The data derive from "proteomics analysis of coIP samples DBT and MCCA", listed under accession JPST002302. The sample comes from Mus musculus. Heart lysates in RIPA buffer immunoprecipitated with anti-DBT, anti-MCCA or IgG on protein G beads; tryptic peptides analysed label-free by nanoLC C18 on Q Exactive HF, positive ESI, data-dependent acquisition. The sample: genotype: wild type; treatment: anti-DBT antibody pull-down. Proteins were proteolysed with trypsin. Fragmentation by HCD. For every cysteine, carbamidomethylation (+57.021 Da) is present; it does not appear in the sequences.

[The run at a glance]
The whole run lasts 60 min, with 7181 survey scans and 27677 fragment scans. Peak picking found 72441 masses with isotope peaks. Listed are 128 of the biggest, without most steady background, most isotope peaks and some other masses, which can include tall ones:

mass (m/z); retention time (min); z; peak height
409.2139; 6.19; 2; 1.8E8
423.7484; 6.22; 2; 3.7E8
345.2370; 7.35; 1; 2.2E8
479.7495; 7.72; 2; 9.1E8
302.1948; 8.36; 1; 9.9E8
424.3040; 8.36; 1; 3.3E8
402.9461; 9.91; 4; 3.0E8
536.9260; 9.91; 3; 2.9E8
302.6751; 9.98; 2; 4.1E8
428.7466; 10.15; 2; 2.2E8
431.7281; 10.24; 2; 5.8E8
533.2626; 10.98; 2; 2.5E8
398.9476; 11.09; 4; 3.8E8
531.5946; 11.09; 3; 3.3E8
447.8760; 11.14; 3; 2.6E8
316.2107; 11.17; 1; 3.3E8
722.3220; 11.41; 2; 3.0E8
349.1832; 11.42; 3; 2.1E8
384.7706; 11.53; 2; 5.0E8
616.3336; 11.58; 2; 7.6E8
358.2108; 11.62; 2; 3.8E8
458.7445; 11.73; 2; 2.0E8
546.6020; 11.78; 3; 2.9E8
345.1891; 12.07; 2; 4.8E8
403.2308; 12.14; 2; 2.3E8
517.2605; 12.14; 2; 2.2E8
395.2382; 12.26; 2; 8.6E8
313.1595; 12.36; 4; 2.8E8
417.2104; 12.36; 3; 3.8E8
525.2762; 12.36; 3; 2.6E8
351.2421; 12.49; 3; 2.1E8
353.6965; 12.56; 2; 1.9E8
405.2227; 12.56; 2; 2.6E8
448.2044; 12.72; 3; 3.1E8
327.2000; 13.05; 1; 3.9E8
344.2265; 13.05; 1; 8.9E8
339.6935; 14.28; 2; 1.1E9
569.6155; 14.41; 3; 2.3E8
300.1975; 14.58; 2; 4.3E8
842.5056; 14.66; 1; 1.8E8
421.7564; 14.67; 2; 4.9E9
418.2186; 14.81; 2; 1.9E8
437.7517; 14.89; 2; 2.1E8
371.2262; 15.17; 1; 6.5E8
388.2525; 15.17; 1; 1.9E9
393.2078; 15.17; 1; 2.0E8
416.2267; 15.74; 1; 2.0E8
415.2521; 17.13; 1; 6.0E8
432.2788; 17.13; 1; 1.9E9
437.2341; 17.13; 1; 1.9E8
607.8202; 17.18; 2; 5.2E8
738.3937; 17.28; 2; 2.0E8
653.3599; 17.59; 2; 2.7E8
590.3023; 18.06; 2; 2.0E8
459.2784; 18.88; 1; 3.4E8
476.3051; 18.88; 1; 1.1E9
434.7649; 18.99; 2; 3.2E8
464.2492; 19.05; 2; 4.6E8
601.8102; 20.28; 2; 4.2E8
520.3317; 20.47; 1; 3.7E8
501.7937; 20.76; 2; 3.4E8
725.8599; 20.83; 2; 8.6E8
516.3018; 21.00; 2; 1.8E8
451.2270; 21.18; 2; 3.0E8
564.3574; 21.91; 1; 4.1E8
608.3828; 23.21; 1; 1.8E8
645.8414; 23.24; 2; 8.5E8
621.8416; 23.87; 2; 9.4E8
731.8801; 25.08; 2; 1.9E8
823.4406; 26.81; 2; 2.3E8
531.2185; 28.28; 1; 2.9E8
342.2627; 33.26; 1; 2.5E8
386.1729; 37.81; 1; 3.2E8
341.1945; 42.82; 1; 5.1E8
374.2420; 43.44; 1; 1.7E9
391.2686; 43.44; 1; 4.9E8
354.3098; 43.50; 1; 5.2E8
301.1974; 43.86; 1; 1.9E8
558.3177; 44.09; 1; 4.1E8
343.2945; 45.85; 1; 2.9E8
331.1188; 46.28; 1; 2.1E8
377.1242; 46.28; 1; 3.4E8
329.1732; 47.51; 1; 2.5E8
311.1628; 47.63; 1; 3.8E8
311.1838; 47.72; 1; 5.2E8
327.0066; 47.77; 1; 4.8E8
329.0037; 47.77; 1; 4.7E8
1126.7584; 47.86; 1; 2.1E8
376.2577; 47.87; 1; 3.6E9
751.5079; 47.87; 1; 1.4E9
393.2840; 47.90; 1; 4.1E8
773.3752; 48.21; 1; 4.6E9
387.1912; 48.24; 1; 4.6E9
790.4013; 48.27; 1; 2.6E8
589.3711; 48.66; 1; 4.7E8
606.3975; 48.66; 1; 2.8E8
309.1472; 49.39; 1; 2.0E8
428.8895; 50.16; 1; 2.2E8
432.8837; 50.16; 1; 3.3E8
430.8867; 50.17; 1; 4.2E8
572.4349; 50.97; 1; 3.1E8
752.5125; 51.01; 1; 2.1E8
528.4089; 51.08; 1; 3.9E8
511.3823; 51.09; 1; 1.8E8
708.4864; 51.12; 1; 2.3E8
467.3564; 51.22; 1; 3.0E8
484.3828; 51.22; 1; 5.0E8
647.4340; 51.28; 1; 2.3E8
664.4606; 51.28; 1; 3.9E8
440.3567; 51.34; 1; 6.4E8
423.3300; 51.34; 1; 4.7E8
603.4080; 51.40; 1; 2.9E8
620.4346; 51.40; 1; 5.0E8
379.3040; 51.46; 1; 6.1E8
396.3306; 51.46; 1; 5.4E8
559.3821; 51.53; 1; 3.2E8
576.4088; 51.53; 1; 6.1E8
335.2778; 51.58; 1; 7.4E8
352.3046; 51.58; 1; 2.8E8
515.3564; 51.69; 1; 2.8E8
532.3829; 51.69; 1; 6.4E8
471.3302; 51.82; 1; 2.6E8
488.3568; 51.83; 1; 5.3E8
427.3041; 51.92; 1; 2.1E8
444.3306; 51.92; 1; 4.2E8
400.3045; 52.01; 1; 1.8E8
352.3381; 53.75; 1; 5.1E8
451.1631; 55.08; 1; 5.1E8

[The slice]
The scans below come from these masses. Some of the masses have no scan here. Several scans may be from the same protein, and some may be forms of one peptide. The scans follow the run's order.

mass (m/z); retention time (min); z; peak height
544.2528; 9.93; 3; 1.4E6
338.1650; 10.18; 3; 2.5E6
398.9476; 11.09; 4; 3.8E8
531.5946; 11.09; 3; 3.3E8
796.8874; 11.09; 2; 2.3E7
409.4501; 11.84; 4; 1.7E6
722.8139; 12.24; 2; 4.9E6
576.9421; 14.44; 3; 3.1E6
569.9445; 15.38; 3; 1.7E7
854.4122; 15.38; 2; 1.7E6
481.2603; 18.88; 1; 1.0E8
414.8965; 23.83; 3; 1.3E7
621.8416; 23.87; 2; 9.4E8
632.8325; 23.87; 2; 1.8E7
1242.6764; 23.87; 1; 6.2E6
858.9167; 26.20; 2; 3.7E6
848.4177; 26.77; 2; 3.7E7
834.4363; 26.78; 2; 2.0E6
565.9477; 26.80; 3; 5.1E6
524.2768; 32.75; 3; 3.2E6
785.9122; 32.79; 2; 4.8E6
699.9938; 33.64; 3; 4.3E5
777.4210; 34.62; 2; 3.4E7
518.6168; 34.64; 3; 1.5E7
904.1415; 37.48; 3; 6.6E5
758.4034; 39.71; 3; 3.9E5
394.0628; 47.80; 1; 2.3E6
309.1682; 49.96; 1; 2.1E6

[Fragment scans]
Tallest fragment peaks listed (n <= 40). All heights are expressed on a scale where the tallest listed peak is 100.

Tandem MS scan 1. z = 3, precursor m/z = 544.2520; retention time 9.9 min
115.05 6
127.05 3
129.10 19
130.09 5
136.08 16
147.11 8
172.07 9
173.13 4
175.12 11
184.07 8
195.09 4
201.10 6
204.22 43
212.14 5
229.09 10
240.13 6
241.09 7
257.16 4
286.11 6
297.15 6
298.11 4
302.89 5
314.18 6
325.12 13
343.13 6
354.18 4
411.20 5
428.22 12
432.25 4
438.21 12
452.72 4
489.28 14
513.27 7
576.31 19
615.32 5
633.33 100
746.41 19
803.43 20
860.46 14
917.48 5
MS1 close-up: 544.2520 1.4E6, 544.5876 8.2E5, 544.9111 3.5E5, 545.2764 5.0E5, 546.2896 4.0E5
Top hit: M(ox)KETAENYLGHTAK and a sodium ion in place of a proton (+21.982 Da), position not fixed by the fragments (prob. 40%)
Protein: Stress-70 protein, mitochondrial (Hspa9, P38647), if the peptide is right
Annotated peaks: y1-H2O (129.10), y1-NH3 (130.09), immonium Y (136.08), y1 (147.11), b2-CH4SO (212.14), y5 (513.27)

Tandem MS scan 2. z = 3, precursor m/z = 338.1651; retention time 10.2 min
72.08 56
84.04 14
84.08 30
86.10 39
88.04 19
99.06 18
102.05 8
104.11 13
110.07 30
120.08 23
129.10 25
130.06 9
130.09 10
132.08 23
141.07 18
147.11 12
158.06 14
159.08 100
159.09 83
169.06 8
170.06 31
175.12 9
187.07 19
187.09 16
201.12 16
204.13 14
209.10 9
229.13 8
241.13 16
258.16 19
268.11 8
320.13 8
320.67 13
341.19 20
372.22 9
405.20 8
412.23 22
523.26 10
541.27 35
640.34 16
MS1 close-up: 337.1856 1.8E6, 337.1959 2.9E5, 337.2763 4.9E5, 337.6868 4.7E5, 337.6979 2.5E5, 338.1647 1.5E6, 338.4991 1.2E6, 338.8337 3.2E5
Top hit: DAWVEAHGK (prob. 99%)
Protein: Stress-70 protein, mitochondrial (Hspa9, P38647)
Annotated peaks: immonium V (72.08), immonium E-H2O (84.04), immonium K-NH3 (84.08), a1 (88.04), immonium E (102.05), immonium H (110.07), y1-H2O (129.10), y1-NH3 (130.09), y1 (147.11), a2 (159.08), immonium W (159.09), b2-H2O (169.06), b2 (187.07), y2 (204.13), int(AH) (209.10), y6(2+) (320.67), y3 (341.19), y7-NH3(2+) (405.20), y4 (412.23), y5-H2O (523.26), y5 (541.27), y6 (640.34)

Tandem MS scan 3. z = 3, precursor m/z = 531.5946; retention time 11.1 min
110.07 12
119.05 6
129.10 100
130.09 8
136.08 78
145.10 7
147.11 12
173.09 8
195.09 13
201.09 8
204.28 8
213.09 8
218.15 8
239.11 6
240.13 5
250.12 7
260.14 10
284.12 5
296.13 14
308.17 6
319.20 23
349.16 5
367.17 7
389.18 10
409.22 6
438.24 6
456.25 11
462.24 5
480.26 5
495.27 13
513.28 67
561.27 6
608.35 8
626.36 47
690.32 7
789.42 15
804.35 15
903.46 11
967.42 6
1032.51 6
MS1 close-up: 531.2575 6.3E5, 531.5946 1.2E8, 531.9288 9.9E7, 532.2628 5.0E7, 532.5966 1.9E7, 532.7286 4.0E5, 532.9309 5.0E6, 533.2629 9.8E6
Top hit: MKETAENYLGHTAK (prob. 99%)
Protein: Stress-70 protein, mitochondrial (Hspa9, P38647)
Annotated peaks: immonium H (110.07), y1-H2O (129.10), y1-NH3 (130.09), immonium Y (136.08), int(TA-CO) (145.10), y1 (147.11), int(TA) (173.09), int(GH) (195.09), int(AE) (201.09), y2 (218.15), int(HT) (239.11), b2 (260.14), int(GHT) (296.13), int(LGH) (308.17), y3 (319.20), int(GHTA) (367.17), b3 (389.18), int(LGHT) (409.22), y4-H2O (438.24), y4 (456.25), y5-H2O (495.27), y5 (513.28), b5 (561.27), y6-H2O (608.35), y6 (626.36), b6 (690.32), y7 (789.42), b7 (804.35), y8 (903.46), b8 (967.42), y9 (1032.51)

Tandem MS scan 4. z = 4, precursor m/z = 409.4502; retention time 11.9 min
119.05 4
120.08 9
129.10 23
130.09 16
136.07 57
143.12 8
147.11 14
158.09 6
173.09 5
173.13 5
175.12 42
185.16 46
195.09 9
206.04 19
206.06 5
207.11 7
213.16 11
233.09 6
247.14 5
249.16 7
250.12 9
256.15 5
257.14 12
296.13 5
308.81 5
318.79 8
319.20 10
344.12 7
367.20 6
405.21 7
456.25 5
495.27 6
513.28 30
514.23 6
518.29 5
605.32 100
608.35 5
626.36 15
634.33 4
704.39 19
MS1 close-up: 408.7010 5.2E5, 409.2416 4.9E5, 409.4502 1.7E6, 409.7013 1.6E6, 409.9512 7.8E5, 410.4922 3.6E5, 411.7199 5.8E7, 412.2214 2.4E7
Top hit: (ac)-MKETAENYLGHTAK (prob. 40%)
Protein: Stress-70 protein, mitochondrial (Hspa9, P38647), if the peptide is right
Annotated peaks: y1-H2O (129.10), y1-NH3 (130.09), immonium Y (136.07), y1 (147.11), y5(2+) (257.14), int(GHT) (296.13), y3 (319.20), y4 (456.25), y5-H2O (495.27), y5 (513.28), b4-H2O (514.23), y6-H2O (608.35), y6 (626.36)

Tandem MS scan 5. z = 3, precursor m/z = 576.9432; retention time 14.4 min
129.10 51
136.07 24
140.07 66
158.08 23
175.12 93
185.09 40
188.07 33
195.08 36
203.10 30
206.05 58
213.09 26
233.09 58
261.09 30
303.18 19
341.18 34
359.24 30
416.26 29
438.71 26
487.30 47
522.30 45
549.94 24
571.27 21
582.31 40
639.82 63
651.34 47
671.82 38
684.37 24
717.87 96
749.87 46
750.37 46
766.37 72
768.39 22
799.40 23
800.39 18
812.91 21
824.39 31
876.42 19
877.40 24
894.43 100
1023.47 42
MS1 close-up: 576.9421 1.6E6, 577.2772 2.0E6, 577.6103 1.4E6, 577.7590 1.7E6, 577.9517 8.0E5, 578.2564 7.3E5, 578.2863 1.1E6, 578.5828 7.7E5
Top hit: ETGVDLTKDNM(ox)ALQR + a sodium ion in place of a proton (+21.982 Da) (site open) (prob. 90%)
Protein: Stress-70 protein, mitochondrial (Hspa9, P38647)
Annotated peaks: y1 (175.12), a2 (203.10), b2-H2O (213.09), y2 (303.18), y3 (416.26), y4 (487.30), y11-CH4SO(2+) (639.82), y11(2+) (671.82), y6-CH4SO (684.37), y13-CH4SO(2+) (717.87), y13(2+) (749.87), y13(2+)+i (750.37), y14-CH4SO(2+) (768.39), y14(2+) (800.39)

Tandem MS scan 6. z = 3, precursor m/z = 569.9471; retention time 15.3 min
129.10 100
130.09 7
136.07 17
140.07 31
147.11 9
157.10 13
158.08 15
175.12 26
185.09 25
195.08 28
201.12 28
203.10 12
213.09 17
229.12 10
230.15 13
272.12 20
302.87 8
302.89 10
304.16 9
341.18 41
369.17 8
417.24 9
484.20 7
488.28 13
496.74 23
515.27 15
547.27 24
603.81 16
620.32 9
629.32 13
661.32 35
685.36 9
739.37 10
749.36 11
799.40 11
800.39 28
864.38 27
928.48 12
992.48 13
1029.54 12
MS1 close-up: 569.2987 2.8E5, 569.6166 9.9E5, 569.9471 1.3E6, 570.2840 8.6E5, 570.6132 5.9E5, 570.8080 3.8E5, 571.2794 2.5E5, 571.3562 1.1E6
Relative to scan 5, this peptide measures about 20.99 Da lighter. The peaks in common include that scan's y1. Shifted by that mass, divided by the ion's charge: scan 5's y11(2+) to 661.32, y13(2+) to 739.37.
Top hit: ETGVDLTKDNM(ox)ALQ(deam)R (prob. 99%)
Protein: Stress-70 protein, mitochondrial (Hspa9, P38647)
Annotated peaks: y1 (175.12), a2 (203.10), b2-H2O (213.09), int(GVD) (272.12), y2 (304.16), b4-H2O (369.17), y3 (417.24), b5-H2O (484.20), y4 (488.28), y8(2+) (496.74), y9-CH4SO(2+) (515.27), y9(2+) (547.27), y10(2+) (603.81), y11-CH4SO(2+) (629.32), y11(2+) (661.32), y6-CH4SO (685.36), y13(2+) (739.37), y6 (749.36), y7-CH4SO (800.39), y7 (864.38), y8-CH4SO (928.48), y8 (992.48), y9-CH4SO (1029.54)

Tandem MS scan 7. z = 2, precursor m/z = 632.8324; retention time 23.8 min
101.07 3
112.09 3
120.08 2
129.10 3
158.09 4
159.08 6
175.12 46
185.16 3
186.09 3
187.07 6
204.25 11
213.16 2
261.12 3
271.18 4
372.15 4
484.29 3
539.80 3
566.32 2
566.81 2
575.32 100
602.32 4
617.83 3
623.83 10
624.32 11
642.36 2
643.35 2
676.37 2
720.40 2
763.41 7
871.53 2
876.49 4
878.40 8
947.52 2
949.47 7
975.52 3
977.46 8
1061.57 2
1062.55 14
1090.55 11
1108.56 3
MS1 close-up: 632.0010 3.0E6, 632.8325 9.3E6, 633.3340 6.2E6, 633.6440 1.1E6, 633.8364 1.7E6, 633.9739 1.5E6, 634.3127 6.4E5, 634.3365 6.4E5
Top hit: none found

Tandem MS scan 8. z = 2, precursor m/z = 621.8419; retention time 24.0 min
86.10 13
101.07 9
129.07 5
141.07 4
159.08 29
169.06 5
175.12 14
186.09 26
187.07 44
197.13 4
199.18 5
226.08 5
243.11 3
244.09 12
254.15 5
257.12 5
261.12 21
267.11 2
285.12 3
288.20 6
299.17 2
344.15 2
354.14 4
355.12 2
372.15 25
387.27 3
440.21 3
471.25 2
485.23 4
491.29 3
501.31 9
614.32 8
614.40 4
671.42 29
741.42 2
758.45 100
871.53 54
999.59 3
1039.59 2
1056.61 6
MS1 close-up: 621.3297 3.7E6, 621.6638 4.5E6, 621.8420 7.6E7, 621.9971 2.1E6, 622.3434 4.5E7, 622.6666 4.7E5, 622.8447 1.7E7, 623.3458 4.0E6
Top hit: DAGQISGLNVLR (prob. 99%)
Protein: Stress-70 protein, mitochondrial (Hspa9, P38647)
Annotated peaks: immonium L/I (86.10), immonium Q (101.07), int(AG) (129.07), a2 (159.08), b2-H2O (169.06), y1 (175.12), int(GQ) (186.09), b2 (187.07), b3-H2O (226.08), b3 (244.09), int(AGQ) (257.12), y2 (288.20), int(GQI) (299.17), a4 (344.15), b4-H2O (354.14), b4-NH3 (355.12), b4 (372.15), y3 (387.27), b5 (485.23), y9-H2O(2+) (491.29), y4 (501.31), y5 (614.40), y6 (671.42), y7-NH3 (741.42), y7 (758.45), y8 (871.53), y9 (999.59), y10-NH3 (1039.59), y10 (1056.61)

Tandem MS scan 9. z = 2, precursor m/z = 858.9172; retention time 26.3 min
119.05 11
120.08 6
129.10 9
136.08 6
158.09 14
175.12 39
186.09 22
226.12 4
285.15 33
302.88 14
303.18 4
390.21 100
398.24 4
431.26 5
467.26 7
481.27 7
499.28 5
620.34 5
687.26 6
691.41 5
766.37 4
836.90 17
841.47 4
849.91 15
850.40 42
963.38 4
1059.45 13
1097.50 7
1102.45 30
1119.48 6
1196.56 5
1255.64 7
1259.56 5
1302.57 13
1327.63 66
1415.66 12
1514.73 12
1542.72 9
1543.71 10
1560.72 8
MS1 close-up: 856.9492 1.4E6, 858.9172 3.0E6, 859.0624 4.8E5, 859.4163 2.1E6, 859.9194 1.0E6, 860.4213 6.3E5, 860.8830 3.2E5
Top hit: NAVITVPAYFNDSQR, carrying a sodium ion in place of a proton (+21.982 Da) at an undetermined site (prob. 90%)
Protein: Stress-70 protein, mitochondrial (Hspa9, P38647) (or a close relative)
Annotated peaks: immonium F (120.08), immonium Y (136.08), a2 (158.09), y1 (175.12), b2 (186.09), b3 (285.15), y2 (303.18), y3 (390.21), b4 (398.24), b5-H2O (481.27), b5 (499.28), y13(2+) (766.37), prec-H2O(2+) (849.91), prec-NH3(2+) (850.40), y9-NH3 (1102.45), y9 (1119.48), y11-NH3 (1302.57), b12 (1327.63), y12-NH3 (1415.66), y13-NH3 (1514.73), b14 (1542.72), b14+i (1543.71)

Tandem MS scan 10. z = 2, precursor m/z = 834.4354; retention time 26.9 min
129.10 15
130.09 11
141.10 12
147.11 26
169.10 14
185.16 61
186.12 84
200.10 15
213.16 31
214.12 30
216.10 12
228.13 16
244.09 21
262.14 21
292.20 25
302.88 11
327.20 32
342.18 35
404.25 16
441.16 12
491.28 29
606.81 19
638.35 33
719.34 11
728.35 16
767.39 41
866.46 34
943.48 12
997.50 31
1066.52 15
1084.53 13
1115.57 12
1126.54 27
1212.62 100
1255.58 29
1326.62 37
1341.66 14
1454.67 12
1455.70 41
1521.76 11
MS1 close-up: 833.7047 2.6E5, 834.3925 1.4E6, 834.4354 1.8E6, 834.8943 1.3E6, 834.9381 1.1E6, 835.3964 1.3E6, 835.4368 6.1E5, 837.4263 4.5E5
Top hit: unknown

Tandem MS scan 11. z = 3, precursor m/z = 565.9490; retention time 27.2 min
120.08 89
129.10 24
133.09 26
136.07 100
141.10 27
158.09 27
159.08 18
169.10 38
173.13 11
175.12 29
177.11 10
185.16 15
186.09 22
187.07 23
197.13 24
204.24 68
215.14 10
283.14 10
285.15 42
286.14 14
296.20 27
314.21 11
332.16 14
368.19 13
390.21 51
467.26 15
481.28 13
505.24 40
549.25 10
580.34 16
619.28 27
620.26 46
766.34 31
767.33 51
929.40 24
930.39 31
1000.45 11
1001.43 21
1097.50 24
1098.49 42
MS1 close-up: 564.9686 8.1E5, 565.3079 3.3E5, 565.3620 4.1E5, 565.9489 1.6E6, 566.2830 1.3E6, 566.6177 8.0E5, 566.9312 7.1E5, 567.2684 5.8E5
Relative to scan 9, the neutral mass is about 20.99 Da lighter. The peaks in common include scan 9's b2, b3, y1 and y3. Shifted by that mass: scan 9's y9 to 1098.49.
Top hit: NAVITVPAYFN(deam)DSQR (prob. 90%); alternatively NAVITVPAYFNDSQR isolated at M+1 (prob. 5%)
Protein: Stress-70 protein, mitochondrial (Hspa9, P38647) (or a close relative)
Annotated peaks, taking the likeliest candidate: immonium F (120.08), immonium Y (136.07), int(PA-CO) (141.10), a2 (158.09), int(PA) (169.10), y1 (175.12), b2 (186.09), int(VP) (197.13), int(IT) (215.14), b3 (285.15), int(VIT-H2O) (296.20), int(VIT) (314.21), int(PAY) (332.16), y3 (390.21), b5-H2O (481.28), y4 (505.24), b6-H2O (580.34), y5 (620.26), y6 (767.33), y7 (930.39), y8 (1001.43), y9 (1098.49)

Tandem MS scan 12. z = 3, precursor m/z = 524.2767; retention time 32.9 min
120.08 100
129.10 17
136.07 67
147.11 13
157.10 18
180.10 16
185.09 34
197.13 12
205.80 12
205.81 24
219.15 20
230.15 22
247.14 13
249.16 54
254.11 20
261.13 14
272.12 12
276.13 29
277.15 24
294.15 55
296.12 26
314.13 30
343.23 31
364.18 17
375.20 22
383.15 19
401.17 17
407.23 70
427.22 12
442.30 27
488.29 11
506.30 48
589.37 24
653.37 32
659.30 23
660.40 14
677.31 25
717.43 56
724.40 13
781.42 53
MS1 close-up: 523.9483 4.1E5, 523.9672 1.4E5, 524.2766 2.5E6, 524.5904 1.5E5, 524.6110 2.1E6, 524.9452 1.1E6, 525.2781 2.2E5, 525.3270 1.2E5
Top hit: LYSPSQ(deam)IGAFVLM(ox)K (prob. 95%)
Protein: Stress-70 protein, mitochondrial (Hspa9, P38647)
Annotated peaks: immonium F (120.08), y1-H2O (129.10), immonium Y (136.07), y1 (147.11), int(SP-CO) (157.10), int(SP) (185.09), int(FV-CO) (219.15), y2-CH4SO (230.15), int(FV) (247.14), a2 (249.16), int(SPS-H2O) (254.11), int(LM(ox)) (261.13), int(SPS) (272.12), int(GAF) (276.13), b2 (277.15), y2 (294.15), int(PSQ(deam)-H2O) (296.12), int(PSQ(deam)) (314.13), y3-CH4SO (343.23), b3 (364.18), int(GAFV) (375.20), int(SPSQ(deam)) (401.17), y3 (407.23), int(PSQ(deam)I) (427.22), y4-CH4SO (442.30), y4-H2O (488.29), y4 (506.30), y5-CH4SO (589.37), y5 (653.37), b6-H2O (659.30), y6-CH4SO (660.40), b6 (677.31), y7-CH4SO (717.43), y6 (724.40), y7 (781.42)

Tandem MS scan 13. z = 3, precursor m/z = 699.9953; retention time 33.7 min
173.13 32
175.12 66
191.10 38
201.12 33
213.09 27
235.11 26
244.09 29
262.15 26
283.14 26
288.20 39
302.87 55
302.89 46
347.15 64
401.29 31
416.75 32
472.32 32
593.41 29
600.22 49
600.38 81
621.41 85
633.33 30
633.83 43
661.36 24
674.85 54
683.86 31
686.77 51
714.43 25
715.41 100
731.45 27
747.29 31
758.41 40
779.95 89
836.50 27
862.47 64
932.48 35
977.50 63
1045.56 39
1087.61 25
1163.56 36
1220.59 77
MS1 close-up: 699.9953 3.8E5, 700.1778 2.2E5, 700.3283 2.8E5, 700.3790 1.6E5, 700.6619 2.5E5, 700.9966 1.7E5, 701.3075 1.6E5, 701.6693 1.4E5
Top hit: (ac)-STNGDTFLGGEDFDQALLR (prob. 80%)
Protein: Stress-70 protein, mitochondrial (Hspa9, P38647), if the peptide is right
Annotated peaks: y1 (175.12), b2-H2O (213.09), int(GGE) (244.09), y2 (288.20), y3 (401.29), y4 (472.32), b6-H2O (600.22), y5 (600.38), y6 (715.41), b7-H2O (747.29), y7 (862.47), y8 (977.50), y10 (1163.56), y11 (1220.59)

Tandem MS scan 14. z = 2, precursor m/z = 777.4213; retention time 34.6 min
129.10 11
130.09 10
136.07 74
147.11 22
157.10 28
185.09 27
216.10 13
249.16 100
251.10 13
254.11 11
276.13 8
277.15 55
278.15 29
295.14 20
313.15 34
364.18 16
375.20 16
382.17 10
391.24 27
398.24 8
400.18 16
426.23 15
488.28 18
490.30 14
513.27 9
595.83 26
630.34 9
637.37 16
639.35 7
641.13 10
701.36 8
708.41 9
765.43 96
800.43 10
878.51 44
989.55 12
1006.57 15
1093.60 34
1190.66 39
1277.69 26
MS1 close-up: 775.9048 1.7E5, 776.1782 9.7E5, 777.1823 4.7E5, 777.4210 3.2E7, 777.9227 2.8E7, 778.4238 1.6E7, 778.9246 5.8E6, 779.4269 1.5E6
Against scan 12, the neutral mass is about 16.98 Da lighter. Recurring here: scan 12's b2, b3 and y1.
Top hit: LYSPSQIGAFVLMK (prob. 99%)
Protein: Stress-70 protein, mitochondrial (Hspa9, P38647)
Annotated peaks: y1-H2O (129.10), y1-NH3 (130.09), immonium Y (136.07), y1 (147.11), int(SP-CO) (157.10), int(SP) (185.09), int(SQ) (216.10), a2 (249.16), int(YS) (251.10), int(GAF) (276.13), b2 (277.15), y2 (278.15), int(PSQ-H2O) (295.14), int(PSQ) (313.15), b3 (364.18), int(GAFV) (375.20), y3 (391.24), int(SPSQ) (400.18), int(PSQI) (426.23), y4 (490.30), y11(2+) (595.83), y12-H2O(2+) (630.34), y5 (637.37), y12(2+) (639.35), y6 (708.41), y7 (765.43), y8 (878.51), y9-NH3 (989.55), y9 (1006.57), y10 (1093.60), y11 (1190.66), y12 (1277.69)

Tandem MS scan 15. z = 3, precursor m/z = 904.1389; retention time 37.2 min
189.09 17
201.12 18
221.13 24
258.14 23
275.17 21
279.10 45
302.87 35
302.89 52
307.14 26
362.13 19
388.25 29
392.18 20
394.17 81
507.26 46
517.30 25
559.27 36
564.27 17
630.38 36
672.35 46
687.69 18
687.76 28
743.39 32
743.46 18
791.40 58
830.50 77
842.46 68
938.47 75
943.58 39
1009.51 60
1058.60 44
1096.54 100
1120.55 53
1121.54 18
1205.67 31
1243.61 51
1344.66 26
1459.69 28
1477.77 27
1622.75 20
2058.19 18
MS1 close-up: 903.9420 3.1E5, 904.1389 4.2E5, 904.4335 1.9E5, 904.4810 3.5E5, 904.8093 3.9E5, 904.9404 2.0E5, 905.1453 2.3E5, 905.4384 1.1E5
Top hit: SEDKVIAVYDLGGGTFDISILEIQK (prob. 99%)
Protein: Stress-70 protein, mitochondrial (Hspa9, P38647)
Annotated peaks: a2 (189.09), int(IS) (201.12), y2-NH3 (258.14), y2 (275.17), int(YD) (279.10), y3 (388.25), int(YDL) (392.18), y4 (517.30), b5 (559.27), y5 (630.38), b6 (672.35), b7 (743.39), y6 (743.46), y7 (830.50), b8 (842.46), y8 (943.58), y9 (1058.60), b10 (1120.55), y10 (1205.67), y14 (1477.77)
Probably mixed in: ALYDTFSAFGNILSCK, charge 2, m/z 903.94; its peaks: y2 (307.14), y3 (394.17), y4 (507.26), y7 (791.40), y8 (938.47), y9 (1009.51), y10 (1096.54), y11 (1243.61), y12 (1344.66), y13 (1459.69), y14 (1622.75)

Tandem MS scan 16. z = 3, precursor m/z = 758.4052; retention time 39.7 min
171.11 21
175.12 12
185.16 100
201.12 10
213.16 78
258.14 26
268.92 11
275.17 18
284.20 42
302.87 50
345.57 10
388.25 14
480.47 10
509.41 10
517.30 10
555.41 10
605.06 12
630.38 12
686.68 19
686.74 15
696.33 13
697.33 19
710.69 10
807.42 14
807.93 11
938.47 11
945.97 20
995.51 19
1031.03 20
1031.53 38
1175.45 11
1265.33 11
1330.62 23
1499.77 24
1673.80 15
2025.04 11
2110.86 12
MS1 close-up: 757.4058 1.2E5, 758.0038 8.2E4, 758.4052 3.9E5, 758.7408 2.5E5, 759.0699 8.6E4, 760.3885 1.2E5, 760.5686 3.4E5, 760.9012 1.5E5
Top hit: VIAVYDLGGGTFDISILEIQK + a sodium ion in place of a proton (+21.982 Da) (site open) (prob. 40%)
Protein: Stress-70 protein, mitochondrial (Hspa9, P38647), if the peptide is right
Annotated peaks: int(AV) (171.11), a2 (185.16), int(IS) (201.12), b2 (213.16), y2-NH3 (258.14), y2 (275.17), b3 (284.20), y3 (388.25), y4 (517.30), y5 (630.38), y17(2+) (945.97), y18(2+) (995.51), y19(2+) (1031.03), y19(2+)+i (1031.53), b13 (1330.62), y14 (1499.77)

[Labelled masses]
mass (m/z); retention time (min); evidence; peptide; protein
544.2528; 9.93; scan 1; M(ox)KETAENYLGHTAK with a sodium ion in place of a proton (+21.982 Da) (unlocalised) (only a guess); Hspa9, if the peptide is right
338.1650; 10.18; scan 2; DAWVEAHGK; Hspa9
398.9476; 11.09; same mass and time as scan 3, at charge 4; MKETAENYLGHTAK; Hspa9
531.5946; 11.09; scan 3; MKETAENYLGHTAK; Hspa9
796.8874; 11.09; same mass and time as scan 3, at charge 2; MKETAENYLGHTAK; Hspa9
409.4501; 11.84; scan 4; (ac)-MKETAENYLGHTAK (only a guess); Hspa9, if the peptide is right
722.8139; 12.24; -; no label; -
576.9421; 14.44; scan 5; ETGVDLTKDNM(ox)ALQR plus a sodium ion in place of a proton (+21.982 Da), site not determined; Hspa9
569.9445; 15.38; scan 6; ETGVDLTKDNM(ox)ALQ(deam)R; Hspa9
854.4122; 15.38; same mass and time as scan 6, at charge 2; ETGVDLTKDNM(ox)ALQ(deam)R; Hspa9
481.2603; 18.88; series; probably an ethoxylated polymer, in a series 44.026 Da apart in neutral mass; -
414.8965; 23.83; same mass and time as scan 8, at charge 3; DAGQISGLNVLR; Hspa9
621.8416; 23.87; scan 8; DAGQISGLNVLR; Hspa9
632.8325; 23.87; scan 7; no label; -
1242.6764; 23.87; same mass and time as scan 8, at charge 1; DAGQISGLNVLR; Hspa9
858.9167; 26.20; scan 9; NAVITVPAYFNDSQR and a sodium ion in place of a proton (+21.982 Da), position not fixed by the fragments; Hspa9 (or a close relative)
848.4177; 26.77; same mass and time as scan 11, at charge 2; NAVITVPAYFN(deam)DSQR; Hspa9 (or a close relative)
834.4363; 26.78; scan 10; no label; -
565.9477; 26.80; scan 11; NAVITVPAYFN(deam)DSQR; Hspa9 (or a close relative)
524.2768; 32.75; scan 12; LYSPSQ(deam)IGAFVLM(ox)K; Hspa9
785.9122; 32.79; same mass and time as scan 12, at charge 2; LYSPSQ(deam)IGAFVLM(ox)K; Hspa9
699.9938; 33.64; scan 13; (ac)-STNGDTFLGGEDFDQALLR (uncertain); Hspa9, if the peptide is right
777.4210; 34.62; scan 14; LYSPSQIGAFVLMK; Hspa9
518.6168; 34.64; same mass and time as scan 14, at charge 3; LYSPSQIGAFVLMK; Hspa9
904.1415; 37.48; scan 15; SEDKVIAVYDLGGGTFDISILEIQK; Hspa9
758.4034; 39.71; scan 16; VIAVYDLGGGTFDISILEIQK, carrying a sodium ion in place of a proton (+21.982 Da) at an undetermined site (only a guess); Hspa9, if the peptide is right
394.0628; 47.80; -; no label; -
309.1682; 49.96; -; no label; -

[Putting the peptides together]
- Scans 2, 3, 5, 6, 8, 9, 11, 12, 14 and 15: 7 peptides of Stress-70 protein, mitochondrial (Hspa9, P38647). These scans cover residues 151-202, 207-218, 235-259 and 293-307 of its 679 residues. 1 of the peptides could also come from a close relative. Scans 1, 4, 13 and 16 may belong here too.